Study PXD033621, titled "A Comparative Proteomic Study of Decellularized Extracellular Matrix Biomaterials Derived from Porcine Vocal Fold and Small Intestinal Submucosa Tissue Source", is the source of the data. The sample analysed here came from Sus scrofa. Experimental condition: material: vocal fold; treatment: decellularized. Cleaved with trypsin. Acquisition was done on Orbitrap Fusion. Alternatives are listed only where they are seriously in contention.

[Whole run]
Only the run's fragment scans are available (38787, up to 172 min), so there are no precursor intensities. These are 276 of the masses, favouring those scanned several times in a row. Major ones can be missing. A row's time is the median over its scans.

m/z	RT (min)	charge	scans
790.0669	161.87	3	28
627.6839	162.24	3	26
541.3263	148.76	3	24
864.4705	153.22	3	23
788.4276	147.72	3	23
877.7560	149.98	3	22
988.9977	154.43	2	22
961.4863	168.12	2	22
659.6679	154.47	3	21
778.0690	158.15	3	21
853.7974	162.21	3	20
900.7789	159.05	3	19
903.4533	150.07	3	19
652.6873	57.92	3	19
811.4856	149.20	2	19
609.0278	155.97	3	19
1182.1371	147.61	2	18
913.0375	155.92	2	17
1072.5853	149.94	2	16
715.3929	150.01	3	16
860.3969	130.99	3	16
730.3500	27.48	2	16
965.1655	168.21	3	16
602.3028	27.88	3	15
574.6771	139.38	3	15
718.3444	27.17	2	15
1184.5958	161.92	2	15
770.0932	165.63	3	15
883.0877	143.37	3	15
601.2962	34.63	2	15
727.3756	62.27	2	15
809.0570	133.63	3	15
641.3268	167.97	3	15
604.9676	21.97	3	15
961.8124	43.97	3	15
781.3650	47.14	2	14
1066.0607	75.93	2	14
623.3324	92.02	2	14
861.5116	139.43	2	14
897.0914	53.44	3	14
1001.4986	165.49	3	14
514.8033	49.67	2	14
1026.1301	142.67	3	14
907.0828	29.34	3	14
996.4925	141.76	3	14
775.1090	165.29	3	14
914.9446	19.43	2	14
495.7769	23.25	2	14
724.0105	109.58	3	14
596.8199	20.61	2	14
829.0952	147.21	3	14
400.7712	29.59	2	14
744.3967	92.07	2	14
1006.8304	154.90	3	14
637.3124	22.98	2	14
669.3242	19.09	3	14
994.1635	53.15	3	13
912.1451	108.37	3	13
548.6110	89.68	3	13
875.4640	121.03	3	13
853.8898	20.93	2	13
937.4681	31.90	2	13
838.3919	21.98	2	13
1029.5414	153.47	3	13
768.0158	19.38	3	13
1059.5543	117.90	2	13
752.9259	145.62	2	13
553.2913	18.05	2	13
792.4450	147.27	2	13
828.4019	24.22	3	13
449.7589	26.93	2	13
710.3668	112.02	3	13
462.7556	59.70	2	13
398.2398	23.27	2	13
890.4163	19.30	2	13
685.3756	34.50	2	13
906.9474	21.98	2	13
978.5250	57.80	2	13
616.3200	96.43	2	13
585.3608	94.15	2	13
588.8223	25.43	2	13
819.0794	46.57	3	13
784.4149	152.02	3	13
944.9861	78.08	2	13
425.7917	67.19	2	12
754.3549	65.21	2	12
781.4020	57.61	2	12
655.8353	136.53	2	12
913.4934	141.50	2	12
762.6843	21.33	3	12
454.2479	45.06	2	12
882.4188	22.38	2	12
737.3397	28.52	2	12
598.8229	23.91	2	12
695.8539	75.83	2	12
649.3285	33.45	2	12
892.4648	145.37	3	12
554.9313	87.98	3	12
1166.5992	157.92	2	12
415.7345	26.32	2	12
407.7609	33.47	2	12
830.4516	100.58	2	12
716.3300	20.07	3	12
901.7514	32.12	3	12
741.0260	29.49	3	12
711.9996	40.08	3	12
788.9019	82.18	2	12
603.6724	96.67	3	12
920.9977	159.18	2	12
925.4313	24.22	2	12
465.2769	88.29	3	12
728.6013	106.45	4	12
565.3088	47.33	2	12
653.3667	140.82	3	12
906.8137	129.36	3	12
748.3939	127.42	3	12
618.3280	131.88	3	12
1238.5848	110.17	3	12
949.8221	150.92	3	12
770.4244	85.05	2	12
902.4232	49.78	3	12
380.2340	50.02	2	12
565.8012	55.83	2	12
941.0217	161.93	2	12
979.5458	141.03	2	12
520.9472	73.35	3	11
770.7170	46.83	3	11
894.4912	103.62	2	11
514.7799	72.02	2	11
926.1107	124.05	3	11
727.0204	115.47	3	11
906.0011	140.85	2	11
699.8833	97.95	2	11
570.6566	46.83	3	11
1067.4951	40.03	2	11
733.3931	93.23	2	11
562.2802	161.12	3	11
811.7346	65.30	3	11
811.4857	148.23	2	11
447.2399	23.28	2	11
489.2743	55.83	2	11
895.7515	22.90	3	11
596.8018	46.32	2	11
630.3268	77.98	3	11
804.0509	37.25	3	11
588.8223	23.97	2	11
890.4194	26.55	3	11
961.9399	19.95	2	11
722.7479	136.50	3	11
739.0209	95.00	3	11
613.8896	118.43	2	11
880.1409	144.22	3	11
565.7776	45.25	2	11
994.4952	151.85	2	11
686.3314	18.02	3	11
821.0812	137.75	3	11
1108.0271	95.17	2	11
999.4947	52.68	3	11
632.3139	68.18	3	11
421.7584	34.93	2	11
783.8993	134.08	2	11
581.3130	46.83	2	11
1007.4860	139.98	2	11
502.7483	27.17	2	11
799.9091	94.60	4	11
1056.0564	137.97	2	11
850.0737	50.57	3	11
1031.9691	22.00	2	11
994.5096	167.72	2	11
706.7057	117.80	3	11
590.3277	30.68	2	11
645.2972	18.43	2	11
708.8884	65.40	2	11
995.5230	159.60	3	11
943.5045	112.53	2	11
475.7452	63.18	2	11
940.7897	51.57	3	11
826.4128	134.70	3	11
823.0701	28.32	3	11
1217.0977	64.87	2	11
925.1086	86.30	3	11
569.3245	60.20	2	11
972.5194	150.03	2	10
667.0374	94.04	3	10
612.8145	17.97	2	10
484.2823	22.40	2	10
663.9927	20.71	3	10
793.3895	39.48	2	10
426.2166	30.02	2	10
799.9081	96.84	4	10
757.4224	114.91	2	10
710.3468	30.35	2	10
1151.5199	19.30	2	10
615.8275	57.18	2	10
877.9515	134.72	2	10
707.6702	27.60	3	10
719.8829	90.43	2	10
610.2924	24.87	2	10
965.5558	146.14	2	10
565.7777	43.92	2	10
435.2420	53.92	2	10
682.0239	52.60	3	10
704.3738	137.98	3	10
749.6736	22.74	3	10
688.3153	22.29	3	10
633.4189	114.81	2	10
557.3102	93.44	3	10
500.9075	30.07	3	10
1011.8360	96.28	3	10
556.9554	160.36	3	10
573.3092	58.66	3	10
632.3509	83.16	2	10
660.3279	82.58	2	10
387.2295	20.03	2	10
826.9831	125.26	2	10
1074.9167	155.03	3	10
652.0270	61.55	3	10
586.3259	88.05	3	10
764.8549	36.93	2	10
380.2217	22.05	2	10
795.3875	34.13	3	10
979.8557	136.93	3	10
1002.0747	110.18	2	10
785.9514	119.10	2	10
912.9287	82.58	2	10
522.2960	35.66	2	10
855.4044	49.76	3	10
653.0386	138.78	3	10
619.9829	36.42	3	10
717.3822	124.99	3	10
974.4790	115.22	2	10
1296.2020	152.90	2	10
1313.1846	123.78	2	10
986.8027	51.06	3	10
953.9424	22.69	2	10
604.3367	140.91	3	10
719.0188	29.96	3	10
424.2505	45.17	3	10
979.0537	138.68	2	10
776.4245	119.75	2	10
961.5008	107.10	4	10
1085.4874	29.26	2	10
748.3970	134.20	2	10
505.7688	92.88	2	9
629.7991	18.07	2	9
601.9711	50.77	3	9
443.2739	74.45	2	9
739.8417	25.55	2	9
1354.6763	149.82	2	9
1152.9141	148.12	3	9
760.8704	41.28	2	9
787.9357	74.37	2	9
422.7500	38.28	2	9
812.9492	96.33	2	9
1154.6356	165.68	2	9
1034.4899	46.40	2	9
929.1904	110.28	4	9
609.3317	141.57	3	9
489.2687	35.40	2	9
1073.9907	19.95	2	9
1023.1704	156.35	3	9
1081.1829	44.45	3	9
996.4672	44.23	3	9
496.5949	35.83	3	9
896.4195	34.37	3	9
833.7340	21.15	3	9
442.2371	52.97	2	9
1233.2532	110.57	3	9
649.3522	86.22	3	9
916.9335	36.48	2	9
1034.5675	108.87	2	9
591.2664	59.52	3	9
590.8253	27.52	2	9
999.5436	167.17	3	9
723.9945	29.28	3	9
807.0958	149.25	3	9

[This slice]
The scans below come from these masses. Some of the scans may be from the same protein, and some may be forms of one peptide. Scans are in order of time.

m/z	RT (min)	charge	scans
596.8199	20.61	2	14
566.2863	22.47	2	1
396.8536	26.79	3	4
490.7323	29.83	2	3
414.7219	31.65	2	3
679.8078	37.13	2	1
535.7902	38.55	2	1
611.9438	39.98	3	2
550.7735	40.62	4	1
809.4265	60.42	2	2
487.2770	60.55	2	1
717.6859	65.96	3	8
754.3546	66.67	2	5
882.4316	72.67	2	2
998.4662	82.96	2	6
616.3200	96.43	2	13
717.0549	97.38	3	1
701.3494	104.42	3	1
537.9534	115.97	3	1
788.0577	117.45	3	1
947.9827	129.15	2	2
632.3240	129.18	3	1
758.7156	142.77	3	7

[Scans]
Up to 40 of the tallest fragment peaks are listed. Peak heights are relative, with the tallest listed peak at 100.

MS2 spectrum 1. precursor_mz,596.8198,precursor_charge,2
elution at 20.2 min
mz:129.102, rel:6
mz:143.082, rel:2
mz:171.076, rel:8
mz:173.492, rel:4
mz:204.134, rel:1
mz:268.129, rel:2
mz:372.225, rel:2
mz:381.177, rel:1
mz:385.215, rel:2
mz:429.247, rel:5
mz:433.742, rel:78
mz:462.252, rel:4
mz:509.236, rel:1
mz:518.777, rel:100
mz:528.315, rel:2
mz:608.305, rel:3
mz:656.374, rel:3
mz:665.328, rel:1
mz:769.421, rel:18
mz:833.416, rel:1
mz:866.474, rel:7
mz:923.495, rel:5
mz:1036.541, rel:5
Peaks accounted for: -
Putative peptide: no reliable match

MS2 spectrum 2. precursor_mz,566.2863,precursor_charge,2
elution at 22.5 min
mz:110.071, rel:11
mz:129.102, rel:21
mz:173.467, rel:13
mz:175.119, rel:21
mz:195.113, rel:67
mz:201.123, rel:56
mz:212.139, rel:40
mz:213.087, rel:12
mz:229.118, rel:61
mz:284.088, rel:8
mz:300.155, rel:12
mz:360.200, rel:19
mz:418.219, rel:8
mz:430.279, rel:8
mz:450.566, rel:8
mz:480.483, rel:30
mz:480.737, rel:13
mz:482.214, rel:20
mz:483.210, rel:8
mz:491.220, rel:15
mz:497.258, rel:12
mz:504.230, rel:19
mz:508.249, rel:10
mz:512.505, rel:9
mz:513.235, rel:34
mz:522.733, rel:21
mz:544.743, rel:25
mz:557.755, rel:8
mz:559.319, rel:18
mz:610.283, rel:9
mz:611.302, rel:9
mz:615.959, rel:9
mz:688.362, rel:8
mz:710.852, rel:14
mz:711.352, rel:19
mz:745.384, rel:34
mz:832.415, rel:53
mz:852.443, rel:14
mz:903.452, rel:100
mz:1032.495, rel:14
Peaks accounted for:
175.119 → y1+
430.279 → y4+
559.319 → y5+
688.362 → y6+
745.384 → y7+
832.415 → y8+
903.452 → y9+
1032.495 → y10+
229.118 → b2+
300.155 → b3+
201.123 → a2+
Putative peptide: VEASGEEAALR (prob. 99%)
From: non-specific serine/threonine protein kinase (OBSCN, A0A5G2QZ79)

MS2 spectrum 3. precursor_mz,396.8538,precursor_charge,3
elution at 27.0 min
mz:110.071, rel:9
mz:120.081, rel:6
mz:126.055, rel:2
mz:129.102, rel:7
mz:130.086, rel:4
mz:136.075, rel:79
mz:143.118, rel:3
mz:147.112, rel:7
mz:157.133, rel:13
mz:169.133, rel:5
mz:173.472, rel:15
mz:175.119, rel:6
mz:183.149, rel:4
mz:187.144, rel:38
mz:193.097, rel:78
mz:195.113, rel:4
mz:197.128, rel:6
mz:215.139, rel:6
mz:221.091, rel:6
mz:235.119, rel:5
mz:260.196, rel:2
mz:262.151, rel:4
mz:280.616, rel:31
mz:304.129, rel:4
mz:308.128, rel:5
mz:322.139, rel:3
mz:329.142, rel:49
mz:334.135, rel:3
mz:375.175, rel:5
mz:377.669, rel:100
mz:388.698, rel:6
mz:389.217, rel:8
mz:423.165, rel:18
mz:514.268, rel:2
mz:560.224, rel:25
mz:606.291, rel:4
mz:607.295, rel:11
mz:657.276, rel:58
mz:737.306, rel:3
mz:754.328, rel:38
Peaks accounted for:
175.119 → y1+
262.151 → y2+
423.165 → y3+
560.224 → y4+
280.616 → y4++
657.276 → y5+
329.142 → y5++
754.328 → y6+
377.669 → y6++
221.091 → b2+
322.139 → b3+
737.306 → y6-NH3+
304.129 → b3-H2O+
514.268 → b5-H2O+
193.097 → a2+
187.144 → TL-CO internal
195.113 → PP internal
197.128 → TL-H2O internal
215.139 → TL internal
235.119 → PH internal
110.071 → imm. H
136.075 → imm. Y
Putative peptide: GYTLPPHC(+58.01)SR (prob. 99%)
From: Creatine kinase M-type (CKM, Q5XLD3)

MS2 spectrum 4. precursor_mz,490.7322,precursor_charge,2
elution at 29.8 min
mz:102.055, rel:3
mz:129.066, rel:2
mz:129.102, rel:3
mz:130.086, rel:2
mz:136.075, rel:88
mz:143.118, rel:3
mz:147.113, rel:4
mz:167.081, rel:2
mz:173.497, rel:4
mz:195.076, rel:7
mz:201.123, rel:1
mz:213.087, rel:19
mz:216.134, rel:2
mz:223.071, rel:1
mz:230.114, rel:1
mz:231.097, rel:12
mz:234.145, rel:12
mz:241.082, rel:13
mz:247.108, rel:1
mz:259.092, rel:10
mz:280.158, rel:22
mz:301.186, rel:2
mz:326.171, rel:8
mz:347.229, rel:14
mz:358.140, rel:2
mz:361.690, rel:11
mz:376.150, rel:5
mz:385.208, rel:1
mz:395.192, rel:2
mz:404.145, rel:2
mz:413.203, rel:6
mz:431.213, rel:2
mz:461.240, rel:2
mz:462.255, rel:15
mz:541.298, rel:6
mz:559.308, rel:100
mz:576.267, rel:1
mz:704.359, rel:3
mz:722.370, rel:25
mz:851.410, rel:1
Peaks accounted for:
147.113 → y1+
234.145 → y2+
347.229 → y3+
462.255 → y4+
559.308 → y5+
280.158 → y5++
722.370 → y6+
361.690 → y6++
851.410 → y7+
259.092 → b2+
129.102 → y1-H2O+
130.086 → y1-NH3+
216.134 → y2-H2O+
541.298 → y5-H2O+
704.359 → y6-H2O+
241.082 → b2-H2O+
404.145 → b3-H2O+
102.055 → a1+
231.097 → a2+
201.123 → LS internal
213.087 → PD internal
326.171 → PDL internal
376.150 → YPD internal
413.203 → PDLS internal
136.075 → imm. Y
Putative peptide: EEYPDLSK (prob. 99%)
From: Creatine kinase M-type (CKM, Q5XLD3)

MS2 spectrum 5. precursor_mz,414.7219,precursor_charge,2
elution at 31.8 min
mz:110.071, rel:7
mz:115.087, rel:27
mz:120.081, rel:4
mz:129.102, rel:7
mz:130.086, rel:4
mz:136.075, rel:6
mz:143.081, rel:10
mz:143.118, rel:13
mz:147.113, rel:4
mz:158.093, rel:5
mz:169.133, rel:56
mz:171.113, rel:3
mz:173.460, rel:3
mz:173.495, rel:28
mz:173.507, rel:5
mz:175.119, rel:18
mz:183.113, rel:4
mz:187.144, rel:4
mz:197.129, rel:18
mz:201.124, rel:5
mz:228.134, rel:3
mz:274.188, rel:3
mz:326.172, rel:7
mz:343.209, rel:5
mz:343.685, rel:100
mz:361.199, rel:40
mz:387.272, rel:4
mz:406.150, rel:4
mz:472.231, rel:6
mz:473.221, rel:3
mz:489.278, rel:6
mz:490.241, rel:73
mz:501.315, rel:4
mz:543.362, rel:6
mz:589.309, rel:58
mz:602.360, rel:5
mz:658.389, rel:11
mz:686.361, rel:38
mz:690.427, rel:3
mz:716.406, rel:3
Peaks accounted for:
175.119 → y1+
361.199 → y2+
490.241 → y3+
589.309 → y4+
686.361 → y5+
343.685 → y5++
143.081 → b2+
158.093 → y1-NH3+
472.231 → y3-H2O+
115.087 → a2+
169.133 → PV-CO internal
197.129 → PV internal
326.172 → PVE internal
Putative peptide: AAPVEWR (prob. 99%)
From: non-specific serine/threonine protein kinase (OBSCN, A0A5G2QZ79)

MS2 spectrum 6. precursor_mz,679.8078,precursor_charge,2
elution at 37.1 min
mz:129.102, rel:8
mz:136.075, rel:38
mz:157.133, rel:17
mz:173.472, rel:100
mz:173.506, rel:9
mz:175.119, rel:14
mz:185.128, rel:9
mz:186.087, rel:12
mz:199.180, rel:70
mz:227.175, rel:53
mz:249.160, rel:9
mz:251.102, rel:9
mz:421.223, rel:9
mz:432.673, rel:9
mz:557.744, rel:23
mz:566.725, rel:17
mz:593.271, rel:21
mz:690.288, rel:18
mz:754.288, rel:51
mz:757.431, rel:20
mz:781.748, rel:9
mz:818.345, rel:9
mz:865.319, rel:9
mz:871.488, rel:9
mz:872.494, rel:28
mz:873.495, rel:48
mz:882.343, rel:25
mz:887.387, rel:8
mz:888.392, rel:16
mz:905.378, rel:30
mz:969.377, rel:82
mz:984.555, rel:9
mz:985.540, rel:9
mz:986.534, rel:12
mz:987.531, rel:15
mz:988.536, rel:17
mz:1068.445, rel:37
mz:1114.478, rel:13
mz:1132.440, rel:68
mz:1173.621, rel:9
Peaks accounted for:
175.119 → y1+
421.223 → y3+
593.271 → y5+
754.288 → y6+
882.343 → y7+
969.377 → y8+
1132.440 → y9+
566.725 → y9++
227.175 → b2+
690.288 → y6-CH4SO+
818.345 → y7-CH4SO+
865.319 → y7-NH3+
432.673 → y7-H2O++
905.378 → y8-CH4SO+
1068.445 → y9-CH4SO+
199.180 → a2+
251.102 → YS internal
136.075 → imm. Y
Putative peptide: ILYSQC(+58.01)GDVM(+15.99)R (prob. 99%)
From: Myosin light polypeptide 6 (MYL6, P60662)

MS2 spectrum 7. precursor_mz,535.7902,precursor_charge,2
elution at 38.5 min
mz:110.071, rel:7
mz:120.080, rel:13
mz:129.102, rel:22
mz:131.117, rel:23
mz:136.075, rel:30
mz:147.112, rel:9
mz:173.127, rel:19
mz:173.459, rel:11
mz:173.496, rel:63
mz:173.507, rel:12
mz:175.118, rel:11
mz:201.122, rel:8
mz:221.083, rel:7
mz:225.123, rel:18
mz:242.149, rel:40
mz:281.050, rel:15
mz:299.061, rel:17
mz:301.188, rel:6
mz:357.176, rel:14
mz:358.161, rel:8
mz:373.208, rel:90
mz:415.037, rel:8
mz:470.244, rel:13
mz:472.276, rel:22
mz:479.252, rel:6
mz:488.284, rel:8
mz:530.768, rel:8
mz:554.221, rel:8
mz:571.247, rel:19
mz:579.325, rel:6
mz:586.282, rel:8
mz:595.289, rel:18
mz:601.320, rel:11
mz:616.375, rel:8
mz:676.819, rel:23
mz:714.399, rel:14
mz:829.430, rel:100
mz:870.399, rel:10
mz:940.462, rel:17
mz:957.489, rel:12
Peaks accounted for:
147.112 → y1+
373.208 → y3+
472.276 → y4+
601.320 → y5+
714.399 → y6+
829.430 → y7+
957.489 → y8+
479.252 → y8++
242.149 → b2+
357.176 → b3+
129.102 → y1-H2O+
940.462 → y8-NH3+
470.244 → y8-H2O++
225.123 → b2-NH3+
358.161 → DLE internal
Putative peptide: LQDLEVPEK (prob. 99%)
From: non-specific serine/threonine protein kinase (OBSCN, A0A5G2QZ79)

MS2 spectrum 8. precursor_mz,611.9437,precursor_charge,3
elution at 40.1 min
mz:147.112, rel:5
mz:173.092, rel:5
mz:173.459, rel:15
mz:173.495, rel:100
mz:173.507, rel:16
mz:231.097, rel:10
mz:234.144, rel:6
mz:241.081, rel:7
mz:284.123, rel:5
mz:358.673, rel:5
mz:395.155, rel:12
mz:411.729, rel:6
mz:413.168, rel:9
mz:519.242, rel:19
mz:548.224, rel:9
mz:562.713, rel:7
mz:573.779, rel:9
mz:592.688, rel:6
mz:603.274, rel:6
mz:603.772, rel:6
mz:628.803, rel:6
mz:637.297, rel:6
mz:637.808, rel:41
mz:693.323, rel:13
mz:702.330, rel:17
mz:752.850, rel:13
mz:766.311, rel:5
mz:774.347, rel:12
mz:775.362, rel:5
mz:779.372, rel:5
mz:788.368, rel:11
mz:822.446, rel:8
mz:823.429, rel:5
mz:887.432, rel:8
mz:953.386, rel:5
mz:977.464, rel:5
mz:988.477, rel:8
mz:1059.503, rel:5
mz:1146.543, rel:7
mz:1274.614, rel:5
Peaks accounted for:
147.112 → y1+
234.144 → y2+
637.297 → y5+
774.347 → y6+
887.432 → y7+
988.477 → y8+
1059.503 → y9+
1146.543 → y10+
573.779 → y10++
1274.614 → y12+
637.808 → y12++
702.330 → y13++
752.850 → y14++
788.368 → y15++
628.803 → y12-H2O++
693.323 → y13-H2O++
779.372 → y15-H2O++
241.081 → b2-H2O+
413.168 → b4-H2O+
231.097 → a2+
173.092 → AT internal
Putative peptide: EEATEGASATLHC(+58.01)ELSK (prob. 99%)
From: non-specific serine/threonine protein kinase (OBSCN, A0A5G2QZ79)

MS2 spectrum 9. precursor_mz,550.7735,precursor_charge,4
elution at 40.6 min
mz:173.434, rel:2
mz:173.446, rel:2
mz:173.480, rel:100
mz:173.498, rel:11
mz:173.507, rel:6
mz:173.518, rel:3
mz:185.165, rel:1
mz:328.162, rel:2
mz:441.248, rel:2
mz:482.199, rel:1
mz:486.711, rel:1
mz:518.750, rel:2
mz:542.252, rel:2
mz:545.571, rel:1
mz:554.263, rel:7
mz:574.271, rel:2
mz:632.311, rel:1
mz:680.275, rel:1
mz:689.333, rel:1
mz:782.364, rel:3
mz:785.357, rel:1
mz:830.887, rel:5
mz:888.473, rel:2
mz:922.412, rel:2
Peaks accounted for:
785.357 → y7+
922.412 → y8+
632.311 → y11++
689.333 → y12++
782.364 → y14++
830.887 → y15++
554.263 → y15+++
328.162 → b4+
441.248 → b5+
Putative peptide: NAAALVPGENVEIHAEGESHR (prob. 90%)
From: non-specific serine/threonine protein kinase (OBSCN, A0A5G2QZ79)

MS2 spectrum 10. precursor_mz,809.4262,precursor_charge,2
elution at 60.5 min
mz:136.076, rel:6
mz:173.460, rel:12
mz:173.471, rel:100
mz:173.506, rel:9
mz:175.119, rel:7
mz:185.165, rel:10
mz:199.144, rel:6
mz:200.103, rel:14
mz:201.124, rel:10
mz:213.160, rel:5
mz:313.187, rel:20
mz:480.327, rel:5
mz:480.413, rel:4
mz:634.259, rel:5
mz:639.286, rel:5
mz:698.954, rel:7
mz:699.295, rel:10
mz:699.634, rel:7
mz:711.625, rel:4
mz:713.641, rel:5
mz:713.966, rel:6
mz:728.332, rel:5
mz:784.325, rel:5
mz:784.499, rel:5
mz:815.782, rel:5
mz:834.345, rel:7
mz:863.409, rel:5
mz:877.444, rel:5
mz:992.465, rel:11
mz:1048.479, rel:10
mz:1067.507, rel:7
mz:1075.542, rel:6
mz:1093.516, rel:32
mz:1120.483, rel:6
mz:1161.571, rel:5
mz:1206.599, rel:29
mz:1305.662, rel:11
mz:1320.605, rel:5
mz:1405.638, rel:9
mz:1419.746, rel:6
Peaks accounted for:
175.119 → y1+
877.444 → y8+
992.465 → y9+
1093.516 → y10+
1206.599 → y11+
1305.662 → y12+
200.103 → b2+
313.187 → b3+
Putative peptide: AQLVITDTTLQDSGR (prob. 99%)
From: non-specific serine/threonine protein kinase (OBSCN, A0A5G2QZ79)

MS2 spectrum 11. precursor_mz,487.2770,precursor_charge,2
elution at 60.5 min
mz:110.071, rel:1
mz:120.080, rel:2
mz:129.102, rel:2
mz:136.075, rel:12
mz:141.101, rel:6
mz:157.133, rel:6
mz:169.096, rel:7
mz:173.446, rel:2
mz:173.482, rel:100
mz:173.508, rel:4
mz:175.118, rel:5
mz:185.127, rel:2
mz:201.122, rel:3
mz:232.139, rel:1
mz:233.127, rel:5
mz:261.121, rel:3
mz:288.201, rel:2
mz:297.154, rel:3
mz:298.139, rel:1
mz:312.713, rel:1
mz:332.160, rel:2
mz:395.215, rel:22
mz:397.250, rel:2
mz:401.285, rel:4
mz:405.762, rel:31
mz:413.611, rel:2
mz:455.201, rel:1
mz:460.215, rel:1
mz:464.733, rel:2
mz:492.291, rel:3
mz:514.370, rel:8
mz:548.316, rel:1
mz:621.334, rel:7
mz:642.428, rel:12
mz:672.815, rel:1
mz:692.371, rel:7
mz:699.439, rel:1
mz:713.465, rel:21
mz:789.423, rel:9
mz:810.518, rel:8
Peaks accounted for:
175.118 → y1+
232.139 → y2+
492.291 → y4+
621.334 → y5+
692.371 → y6+
789.423 → y7+
395.215 → y7++
185.127 → b2+
157.133 → a2+
298.139 → PAE internal
120.080 → imm. F
Putative peptide: ALPAEFIGR (prob. 99%)
From: non-specific serine/threonine protein kinase (OBSCN, A0A5G2QZ79)

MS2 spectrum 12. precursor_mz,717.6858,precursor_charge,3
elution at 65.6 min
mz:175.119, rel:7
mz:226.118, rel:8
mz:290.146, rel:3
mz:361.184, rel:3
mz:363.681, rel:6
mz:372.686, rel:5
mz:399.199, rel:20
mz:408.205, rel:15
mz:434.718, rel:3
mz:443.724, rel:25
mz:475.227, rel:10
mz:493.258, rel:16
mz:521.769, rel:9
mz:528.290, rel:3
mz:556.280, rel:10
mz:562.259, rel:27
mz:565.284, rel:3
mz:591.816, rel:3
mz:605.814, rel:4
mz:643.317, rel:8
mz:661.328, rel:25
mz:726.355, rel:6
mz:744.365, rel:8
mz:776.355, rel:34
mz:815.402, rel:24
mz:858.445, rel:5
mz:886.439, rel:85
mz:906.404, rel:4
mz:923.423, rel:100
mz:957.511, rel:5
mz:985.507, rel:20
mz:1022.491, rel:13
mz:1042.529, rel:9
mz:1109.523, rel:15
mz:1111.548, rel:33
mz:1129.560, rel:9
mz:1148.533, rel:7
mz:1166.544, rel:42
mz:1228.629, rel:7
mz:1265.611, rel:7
Peaks accounted for:
175.119 → y1+
290.146 → y2+
361.184 → y3+
475.227 → y4+
562.259 → y5+
661.328 → y6+
776.355 → y7+
923.423 → y8+
1022.491 → y9+
1109.523 → y10+
1166.544 → y11+
1265.611 → y12+
528.290 → b6+
643.317 → b7+
744.365 → b8+
372.686 → b8++
815.402 → b9+
408.205 → b9++
886.439 → b10+
443.724 → b10++
985.507 → b11+
493.258 → b11++
1042.529 → b12+
521.769 → b12++
1129.560 → b13+
565.284 → b13++
1228.629 → b14+
906.404 → y8-NH3+
1148.533 → y11-H2O+
726.355 → b8-H2O+
363.681 → b8-H2O++
399.199 → b9-H2O++
434.718 → b10-H2O++
1111.548 → b13-H2O+
556.280 → b13-H2O++
605.814 → b14-H2O++
858.445 → a10+
957.511 → a11+
Putative peptide: RGTGGVDTAAVGSVFDVSNADR (prob. 99%)
From: Creatine kinase M-type (CKM, Q5XLD3)

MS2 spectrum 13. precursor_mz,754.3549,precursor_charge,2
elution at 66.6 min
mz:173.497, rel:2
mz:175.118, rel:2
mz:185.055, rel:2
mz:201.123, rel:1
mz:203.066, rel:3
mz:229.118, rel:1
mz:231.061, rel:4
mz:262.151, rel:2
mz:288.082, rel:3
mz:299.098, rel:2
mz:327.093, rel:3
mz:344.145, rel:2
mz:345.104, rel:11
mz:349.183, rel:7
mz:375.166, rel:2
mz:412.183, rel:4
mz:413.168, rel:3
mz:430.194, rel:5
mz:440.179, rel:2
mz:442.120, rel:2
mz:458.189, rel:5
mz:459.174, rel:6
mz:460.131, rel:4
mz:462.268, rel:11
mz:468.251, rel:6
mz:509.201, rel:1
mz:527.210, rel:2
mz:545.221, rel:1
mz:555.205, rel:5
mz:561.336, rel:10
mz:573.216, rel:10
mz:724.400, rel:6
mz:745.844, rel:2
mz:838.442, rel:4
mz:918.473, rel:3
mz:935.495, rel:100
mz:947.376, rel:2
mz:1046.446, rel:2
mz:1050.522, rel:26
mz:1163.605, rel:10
Peaks accounted for:
175.118 → y1+
262.151 → y2+
349.183 → y3+
462.268 → y4+
561.336 → y5+
724.400 → y6+
838.442 → y7+
935.495 → y8+
468.251 → y8++
1050.522 → y9+
1163.605 → y10+
345.104 → b4+
458.189 → b5+
573.216 → b6+
947.376 → b9+
1046.446 → b10+
918.473 → y8-NH3+
327.093 → b4-H2O+
440.179 → b5-H2O+
555.205 → b6-H2O+
430.194 → a5+
545.221 → a6+
745.844 → parent-NH3++
201.123 → LS internal
203.066 → DD-CO internal
229.118 → DL internal
231.061 → DD internal
288.082 → GDD internal
344.145 → DDL internal
375.166 → PNY internal
459.174 → DDLD internal
Putative peptide: GGDDLDPNYVLSSR (prob. 99%)
From: Creatine kinase M-type (CKM, Q5XLD3) (or a close relative)

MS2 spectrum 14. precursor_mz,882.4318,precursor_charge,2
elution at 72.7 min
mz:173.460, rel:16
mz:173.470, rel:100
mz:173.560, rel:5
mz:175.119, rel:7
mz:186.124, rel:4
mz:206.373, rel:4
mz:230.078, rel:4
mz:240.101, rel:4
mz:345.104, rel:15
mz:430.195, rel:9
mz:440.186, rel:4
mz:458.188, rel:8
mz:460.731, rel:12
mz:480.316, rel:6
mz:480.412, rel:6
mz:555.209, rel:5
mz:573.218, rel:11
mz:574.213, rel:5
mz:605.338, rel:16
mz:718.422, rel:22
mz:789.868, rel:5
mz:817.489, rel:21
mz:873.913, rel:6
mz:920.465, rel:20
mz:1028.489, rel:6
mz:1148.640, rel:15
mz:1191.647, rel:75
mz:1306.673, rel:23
Against scan 13, the neutral mass is about 256.15 Da heavier. Shared peaks include scan 13's b4+, b5+, b6+ and y1+. Shifted by that mass: scan 13's y3+ to 605.338 (y5+ here), y4+ to 718.422 (y6+ here), y5+ to 817.489 (y7+ here), y8+ to 1191.647 (y10+ here), y9+ to 1306.673 (y11+ here).
Peaks accounted for:
175.119 → y1+
605.338 → y5+
718.422 → y6+
817.489 → y7+
1191.647 → y10+
1306.673 → y11+
230.078 → b3+
345.104 → b4+
458.188 → b5+
573.218 → b6+
555.209 → b6-H2O+
430.195 → a5+
873.913 → parent-NH3++
Putative peptide: GGDDLDPNYVLSSR(+0.98)VR (prob. 90%)
From: Creatine kinase M-type (CKM, Q5XLD3) (or a close relative)

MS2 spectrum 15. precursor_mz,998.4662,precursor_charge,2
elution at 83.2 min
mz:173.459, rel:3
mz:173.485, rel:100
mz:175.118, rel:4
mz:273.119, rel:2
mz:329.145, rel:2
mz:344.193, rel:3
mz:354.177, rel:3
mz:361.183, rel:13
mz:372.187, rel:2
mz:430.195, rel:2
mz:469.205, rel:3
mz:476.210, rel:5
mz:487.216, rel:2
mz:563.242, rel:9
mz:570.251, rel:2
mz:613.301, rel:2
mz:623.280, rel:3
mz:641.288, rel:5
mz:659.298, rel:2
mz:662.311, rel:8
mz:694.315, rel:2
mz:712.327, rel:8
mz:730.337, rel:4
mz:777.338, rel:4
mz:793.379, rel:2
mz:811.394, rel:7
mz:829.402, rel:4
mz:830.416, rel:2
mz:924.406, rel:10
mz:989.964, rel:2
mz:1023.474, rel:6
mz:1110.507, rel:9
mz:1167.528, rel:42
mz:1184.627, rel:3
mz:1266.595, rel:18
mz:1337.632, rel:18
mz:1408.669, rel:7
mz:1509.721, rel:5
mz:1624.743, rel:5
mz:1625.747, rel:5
Compared with scan 12, this peptide measures about 155.12 Da lighter. Shared peaks include scan 12's y1+ and y3+. Shifted by that mass: scan 12's y12+ to 1110.507 (y10+ here).
Peaks accounted for:
175.118 → y1+
361.183 → y3+
476.210 → y4+
563.242 → y5+
662.311 → y6+
777.338 → y7+
924.406 → y8+
1023.474 → y9+
1110.507 → y10+
1167.528 → y11+
1266.595 → y12+
1337.632 → y13+
1408.669 → y14+
1509.721 → y15+
1624.743 → y16+
273.119 → b4+
372.187 → b5+
487.216 → b6+
659.298 → b8+
730.337 → b9+
829.402 → b10+
354.177 → b5-H2O+
469.205 → b6-H2O+
570.251 → b7-H2O+
641.288 → b8-H2O+
712.327 → b9-H2O+
811.394 → b10-H2O+
344.193 → a5+
329.145 → GGVD internal
1625.747 → y16+ iso1
Putative peptide: GTGGVDTAAVGSVFDVSN(+0.98)ADR (prob. 99%)
From: Creatine kinase M-type (CKM, Q5XLD3)

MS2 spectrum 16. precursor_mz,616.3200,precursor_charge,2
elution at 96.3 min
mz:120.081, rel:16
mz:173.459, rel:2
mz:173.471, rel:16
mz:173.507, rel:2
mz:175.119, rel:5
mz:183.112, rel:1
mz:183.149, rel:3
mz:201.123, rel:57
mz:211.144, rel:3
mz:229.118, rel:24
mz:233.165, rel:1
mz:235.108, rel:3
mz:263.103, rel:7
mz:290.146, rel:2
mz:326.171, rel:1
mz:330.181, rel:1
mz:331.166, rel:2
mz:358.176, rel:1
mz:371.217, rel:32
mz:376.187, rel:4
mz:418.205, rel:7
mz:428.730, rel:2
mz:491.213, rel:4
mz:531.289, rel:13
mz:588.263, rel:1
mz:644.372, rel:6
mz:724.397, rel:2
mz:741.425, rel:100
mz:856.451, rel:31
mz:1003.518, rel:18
Peaks accounted for:
175.119 → y1+
290.146 → y2+
418.205 → y3+
531.289 → y4+
644.372 → y5+
741.425 → y6+
371.217 → y6++
856.451 → y7+
428.730 → y7++
1003.518 → y8+
229.118 → b2+
376.187 → b3+
491.213 → b4+
588.263 → b5+
724.397 → y6-NH3+
358.176 → b3-H2O+
201.123 → a2+
183.149 → PI-CO internal
211.144 → PI internal
235.108 → FD-CO internal
263.103 → FD internal
326.171 → DPI internal
120.081 → imm. F
Putative peptide: DLFDPIIQDR (prob. 99%)
From: Creatine kinase M-type (CKM, Q5XLD3)

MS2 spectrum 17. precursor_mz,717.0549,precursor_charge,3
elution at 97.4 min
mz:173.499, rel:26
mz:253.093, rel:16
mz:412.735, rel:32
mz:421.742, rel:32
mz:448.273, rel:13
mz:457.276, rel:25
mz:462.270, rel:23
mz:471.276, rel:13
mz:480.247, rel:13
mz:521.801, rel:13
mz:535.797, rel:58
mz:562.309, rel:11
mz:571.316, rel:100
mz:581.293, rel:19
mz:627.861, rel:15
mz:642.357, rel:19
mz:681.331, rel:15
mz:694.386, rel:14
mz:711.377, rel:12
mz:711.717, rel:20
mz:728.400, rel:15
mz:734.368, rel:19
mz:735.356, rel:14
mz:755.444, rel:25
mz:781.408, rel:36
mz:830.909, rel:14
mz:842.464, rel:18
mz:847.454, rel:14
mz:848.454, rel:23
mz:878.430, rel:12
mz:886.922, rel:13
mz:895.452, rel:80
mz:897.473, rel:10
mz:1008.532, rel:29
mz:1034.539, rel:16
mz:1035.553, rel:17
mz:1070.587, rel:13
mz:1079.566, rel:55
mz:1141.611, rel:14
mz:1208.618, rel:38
Peaks accounted for:
480.247 → y4+
581.293 → y5+
694.386 → y6+
781.408 → y7+
895.452 → y8+
1008.532 → y9+
1079.566 → y10+
1208.618 → y11+
847.454 → y15++
642.357 → b5+
755.444 → b6+
842.464 → b7+
421.742 → b7++
471.276 → b8++
1070.587 → b9+
535.797 → b9++
1141.611 → b10+
571.316 → b10++
627.861 → b11++
728.400 → b13++
878.430 → y8-NH3+
412.735 → b7-H2O++
462.270 → b8-H2O++
562.309 → b10-H2O++
711.377 → parent-NH3+++
711.717 → parent-NH3+++ iso1
Putative peptide: RAVEK(+58.01)LSVEALNSLTGEFK (prob. 75%); none of these (prob. 25%)
From: Creatine kinase M-type (CKM, Q5XLD3), if the peptide is right

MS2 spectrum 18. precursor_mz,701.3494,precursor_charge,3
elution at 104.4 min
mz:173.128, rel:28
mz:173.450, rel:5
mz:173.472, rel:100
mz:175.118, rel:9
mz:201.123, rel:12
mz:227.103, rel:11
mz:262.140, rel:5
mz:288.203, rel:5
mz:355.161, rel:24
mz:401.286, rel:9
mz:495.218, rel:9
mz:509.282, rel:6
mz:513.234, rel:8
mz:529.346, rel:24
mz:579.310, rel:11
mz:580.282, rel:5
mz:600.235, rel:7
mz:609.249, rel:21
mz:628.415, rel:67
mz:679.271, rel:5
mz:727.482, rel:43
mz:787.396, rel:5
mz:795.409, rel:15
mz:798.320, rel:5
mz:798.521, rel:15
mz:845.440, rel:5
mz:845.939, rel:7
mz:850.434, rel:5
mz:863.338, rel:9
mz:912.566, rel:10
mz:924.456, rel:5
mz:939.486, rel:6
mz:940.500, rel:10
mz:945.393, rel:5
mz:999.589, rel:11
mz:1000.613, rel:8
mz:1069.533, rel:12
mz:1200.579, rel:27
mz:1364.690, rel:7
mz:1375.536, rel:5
Peaks accounted for:
175.118 → y1+
288.203 → y2+
401.286 → y3+
529.346 → y4+
628.415 → y5+
727.482 → y6+
798.521 → y7+
912.566 → y8+
999.589 → y9+
1364.690 → y12+
795.409 → y14++
513.234 → b5+
1375.536 → b13+
850.434 → y15-H2O++
495.218 → b5-H2O+
227.103 → PE internal
355.161 → PEQ internal
Putative peptide: GTPEQPQC(+58.01)GFSNAVVQILR (prob. 99%)
From: Glutaredoxin-related protein 5, mitochondrial (GLRX5, A0A4X1SD79)

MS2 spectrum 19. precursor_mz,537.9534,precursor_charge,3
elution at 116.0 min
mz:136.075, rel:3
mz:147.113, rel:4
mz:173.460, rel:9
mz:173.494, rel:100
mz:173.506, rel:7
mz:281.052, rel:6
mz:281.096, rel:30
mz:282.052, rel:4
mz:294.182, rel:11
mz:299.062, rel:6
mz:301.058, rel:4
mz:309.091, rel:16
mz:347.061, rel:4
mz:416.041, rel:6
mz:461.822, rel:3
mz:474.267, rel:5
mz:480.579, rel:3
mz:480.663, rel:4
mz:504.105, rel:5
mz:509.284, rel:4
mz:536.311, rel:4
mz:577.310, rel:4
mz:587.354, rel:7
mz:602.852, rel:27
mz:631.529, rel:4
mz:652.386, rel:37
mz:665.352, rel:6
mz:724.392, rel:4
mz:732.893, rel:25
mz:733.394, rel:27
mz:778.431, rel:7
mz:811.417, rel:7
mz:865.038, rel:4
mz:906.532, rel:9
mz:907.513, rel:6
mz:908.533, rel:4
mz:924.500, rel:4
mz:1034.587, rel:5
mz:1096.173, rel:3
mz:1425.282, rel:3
Peaks accounted for:
147.113 → y1+
294.182 → y2+
536.311 → y4+
665.352 → y5+
778.431 → y6+
906.532 → y7+
1034.587 → y8+
602.852 → y10++
652.386 → y11++
732.893 → y12++
309.091 → b2+
509.284 → y8-NH3++
281.096 → a2+
733.394 → y12++ iso1
Putative peptide: FC(+58.01)VGLQKIEEIFK (prob. 99%)
From: Creatine kinase M-type (CKM, Q5XLD3)

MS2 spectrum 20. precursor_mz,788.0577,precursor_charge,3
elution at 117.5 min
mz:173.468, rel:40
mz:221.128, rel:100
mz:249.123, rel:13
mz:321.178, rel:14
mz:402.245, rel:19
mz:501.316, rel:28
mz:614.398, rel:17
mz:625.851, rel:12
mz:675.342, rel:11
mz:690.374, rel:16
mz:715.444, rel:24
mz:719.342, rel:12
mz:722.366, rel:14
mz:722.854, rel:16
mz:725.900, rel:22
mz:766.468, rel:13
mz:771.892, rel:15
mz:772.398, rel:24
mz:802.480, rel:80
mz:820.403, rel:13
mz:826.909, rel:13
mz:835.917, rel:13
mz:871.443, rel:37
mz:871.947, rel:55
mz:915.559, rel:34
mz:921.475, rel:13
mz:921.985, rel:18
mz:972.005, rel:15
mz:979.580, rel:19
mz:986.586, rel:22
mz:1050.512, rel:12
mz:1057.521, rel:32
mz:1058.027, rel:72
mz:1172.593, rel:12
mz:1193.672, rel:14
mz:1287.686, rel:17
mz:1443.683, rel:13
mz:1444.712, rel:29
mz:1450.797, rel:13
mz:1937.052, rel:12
Peaks accounted for:
321.178 → y3+
1172.593 → y10+
722.366 → y13++
771.892 → y14++
835.917 → y15++
871.443 → y16++
1057.521 → y20++
249.123 → b2+
826.909 → y15-H2O++
221.128 → a2+
772.398 → y14++ iso1
871.947 → y16++ iso1
1058.027 → y20++ iso1
Putative peptide: TFGDTVAQVGDVLHLEC(+58.01)VVSSK (prob. 90%)
From: non-specific serine/threonine protein kinase (OBSCN, A0A5G2QZ79)

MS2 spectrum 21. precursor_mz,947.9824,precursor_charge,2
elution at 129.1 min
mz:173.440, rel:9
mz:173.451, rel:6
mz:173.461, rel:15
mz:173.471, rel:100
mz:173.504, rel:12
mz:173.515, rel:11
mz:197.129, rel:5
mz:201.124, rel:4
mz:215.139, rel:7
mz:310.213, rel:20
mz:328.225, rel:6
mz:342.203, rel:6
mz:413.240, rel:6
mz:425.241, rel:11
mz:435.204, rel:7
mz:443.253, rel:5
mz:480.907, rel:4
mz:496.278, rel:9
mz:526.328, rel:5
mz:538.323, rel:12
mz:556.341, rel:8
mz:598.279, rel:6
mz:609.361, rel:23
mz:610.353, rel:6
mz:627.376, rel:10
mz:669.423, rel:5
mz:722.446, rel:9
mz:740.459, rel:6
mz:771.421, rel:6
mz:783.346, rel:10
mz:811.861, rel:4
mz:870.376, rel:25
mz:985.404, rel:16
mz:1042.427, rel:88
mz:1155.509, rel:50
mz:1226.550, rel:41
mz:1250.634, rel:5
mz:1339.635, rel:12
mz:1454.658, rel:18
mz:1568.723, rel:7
Peaks accounted for:
435.204 → y3+
783.346 → y6+
870.376 → y7+
985.404 → y8+
1042.427 → y9+
1155.509 → y10+
1226.550 → y11+
1339.635 → y12+
1454.658 → y13+
215.139 → b2+
328.225 → b3+
556.341 → b5+
669.423 → b6+
740.459 → b7+
197.129 → b2-H2O+
310.213 → b3-H2O+
538.323 → b5-H2O+
722.446 → b7-H2O+
342.203 → ILD internal
413.240 → LDLA internal
443.253 → TILD internal
Putative peptide: LTILDLALGDSGQYVC(+58.01)R (prob. 99%)
From: non-specific serine/threonine protein kinase (OBSCN, A0A5G2QZ79)

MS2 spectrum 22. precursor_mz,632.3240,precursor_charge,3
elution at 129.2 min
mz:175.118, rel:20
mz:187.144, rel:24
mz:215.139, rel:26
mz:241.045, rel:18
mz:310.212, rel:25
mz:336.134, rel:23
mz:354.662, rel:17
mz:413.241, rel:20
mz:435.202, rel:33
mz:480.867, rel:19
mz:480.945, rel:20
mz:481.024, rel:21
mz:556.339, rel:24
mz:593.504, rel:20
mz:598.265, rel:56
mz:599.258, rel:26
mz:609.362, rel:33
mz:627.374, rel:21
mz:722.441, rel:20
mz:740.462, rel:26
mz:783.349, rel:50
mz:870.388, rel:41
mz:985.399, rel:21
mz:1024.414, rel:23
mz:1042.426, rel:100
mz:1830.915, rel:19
Same neutral mass as scan 21, in a different charge state and at about the same time. The peaks in common include scan 21's b2+, b5+, b7+, y3+, y6+, y7+, y8+ and y9+.
Peaks accounted for:
175.118 → y1+
336.134 → y2+
435.202 → y3+
598.265 → y4+
783.349 → y6+
870.388 → y7+
985.399 → y8+
1042.426 → y9+
215.139 → b2+
556.339 → b5+
740.462 → b7+
1024.414 → y9-H2O+
310.212 → b3-H2O+
722.441 → b7-H2O+
187.144 → a2+
413.241 → LDLA internal
Putative peptide: LTILDLALGDSGQYVC(+58.01)R (prob. 98%)
From: non-specific serine/threonine protein kinase (OBSCN, A0A5G2QZ79)

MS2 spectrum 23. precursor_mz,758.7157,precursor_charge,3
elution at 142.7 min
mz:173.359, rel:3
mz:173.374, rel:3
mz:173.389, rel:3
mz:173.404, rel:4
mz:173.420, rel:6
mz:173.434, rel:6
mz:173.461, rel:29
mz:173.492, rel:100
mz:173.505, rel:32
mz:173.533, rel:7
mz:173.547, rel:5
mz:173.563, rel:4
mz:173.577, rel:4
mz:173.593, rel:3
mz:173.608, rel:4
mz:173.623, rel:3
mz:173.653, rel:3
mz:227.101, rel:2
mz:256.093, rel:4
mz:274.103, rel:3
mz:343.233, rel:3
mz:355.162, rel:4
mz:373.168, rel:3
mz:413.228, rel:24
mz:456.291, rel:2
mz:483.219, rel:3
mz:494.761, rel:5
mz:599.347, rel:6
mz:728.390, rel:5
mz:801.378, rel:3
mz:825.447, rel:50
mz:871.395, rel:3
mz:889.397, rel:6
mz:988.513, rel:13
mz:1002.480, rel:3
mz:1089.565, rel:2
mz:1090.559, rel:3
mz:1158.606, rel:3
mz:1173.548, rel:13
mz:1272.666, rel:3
Peaks accounted for:
343.233 → y3+
599.347 → y6+
728.390 → y7+
825.447 → y8+
413.228 → y8++
988.513 → y9+
494.761 → y9++
1158.606 → y11+
1272.666 → y12+
274.103 → b3+
373.168 → b4+
889.397 → b8+
1002.480 → b9+
1173.548 → b11+
256.093 → b3-H2O+
355.162 → b4-H2O+
871.395 → b8-H2O+
483.219 → PEGQA internal
Putative peptide: DGTVLC(+58.01)ELINGLYPEGQAPVK (prob. 99%)
From: Transgelin (TAGLN2, A0A4X1VW58)

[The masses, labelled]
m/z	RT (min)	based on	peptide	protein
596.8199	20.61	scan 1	no label	-
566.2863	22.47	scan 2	VEASGEEAALR	OBSCN
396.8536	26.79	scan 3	GYTLPPHC(+58.01)SR	CKM
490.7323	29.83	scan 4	EEYPDLSK	CKM
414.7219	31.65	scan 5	AAPVEWR	OBSCN
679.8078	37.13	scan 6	ILYSQC(+58.01)GDVM(+15.99)R	MYL6
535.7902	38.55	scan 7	LQDLEVPEK	OBSCN
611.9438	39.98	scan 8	EEATEGASATLHC(+58.01)ELSK	OBSCN
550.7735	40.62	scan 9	NAAALVPGENVEIHAEGESHR	OBSCN
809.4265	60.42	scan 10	AQLVITDTTLQDSGR	OBSCN
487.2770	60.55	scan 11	ALPAEFIGR	OBSCN
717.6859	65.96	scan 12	RGTGGVDTAAVGSVFDVSNADR	CKM
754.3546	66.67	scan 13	GGDDLDPNYVLSSR	CKM (or a close relative)
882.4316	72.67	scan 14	GGDDLDPNYVLSSR(+0.98)VR	CKM (or a close relative)
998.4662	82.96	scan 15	GTGGVDTAAVGSVFDVSN(+0.98)ADR	CKM
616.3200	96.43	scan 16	DLFDPIIQDR	CKM
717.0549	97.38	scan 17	RAVEK(+58.01)LSVEALNSLTGEFK (uncertain)	CKM, if the peptide is right
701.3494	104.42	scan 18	GTPEQPQC(+58.01)GFSNAVVQILR	GLRX5
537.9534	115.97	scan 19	FC(+58.01)VGLQKIEEIFK	CKM
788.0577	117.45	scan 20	TFGDTVAQVGDVLHLEC(+58.01)VVSSK	OBSCN
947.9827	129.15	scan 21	LTILDLALGDSGQYVC(+58.01)R	OBSCN
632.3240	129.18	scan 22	LTILDLALGDSGQYVC(+58.01)R	OBSCN
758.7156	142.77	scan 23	DGTVLC(+58.01)ELINGLYPEGQAPVK	TAGLN2

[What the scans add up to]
- Scans 2, 5, 7, 8, 9, 10, 11, 20, 21 and 22: 9 peptides of non-specific serine/threonine protein kinase (OBSCN, A0A5G2QZ79). These scans cover residues 66-82, 159-169, 337-345, 2335-2355, 3436-3450, 3557-3565, 3762-3768, 3906-3922 and 5501-5522 of its 7182 residues.
- Scans 3, 4, 12, 13, 14, 15, 16 and 19: 8 peptides of Creatine kinase M-type (CKM, Q5XLD3). These scans cover residues 18-25, 87-96, 117-132, 139-148, 253-265 and 320-341 of its 381 residues. 2 of the peptides could also come from a close relative. Scan 17 may belong here too.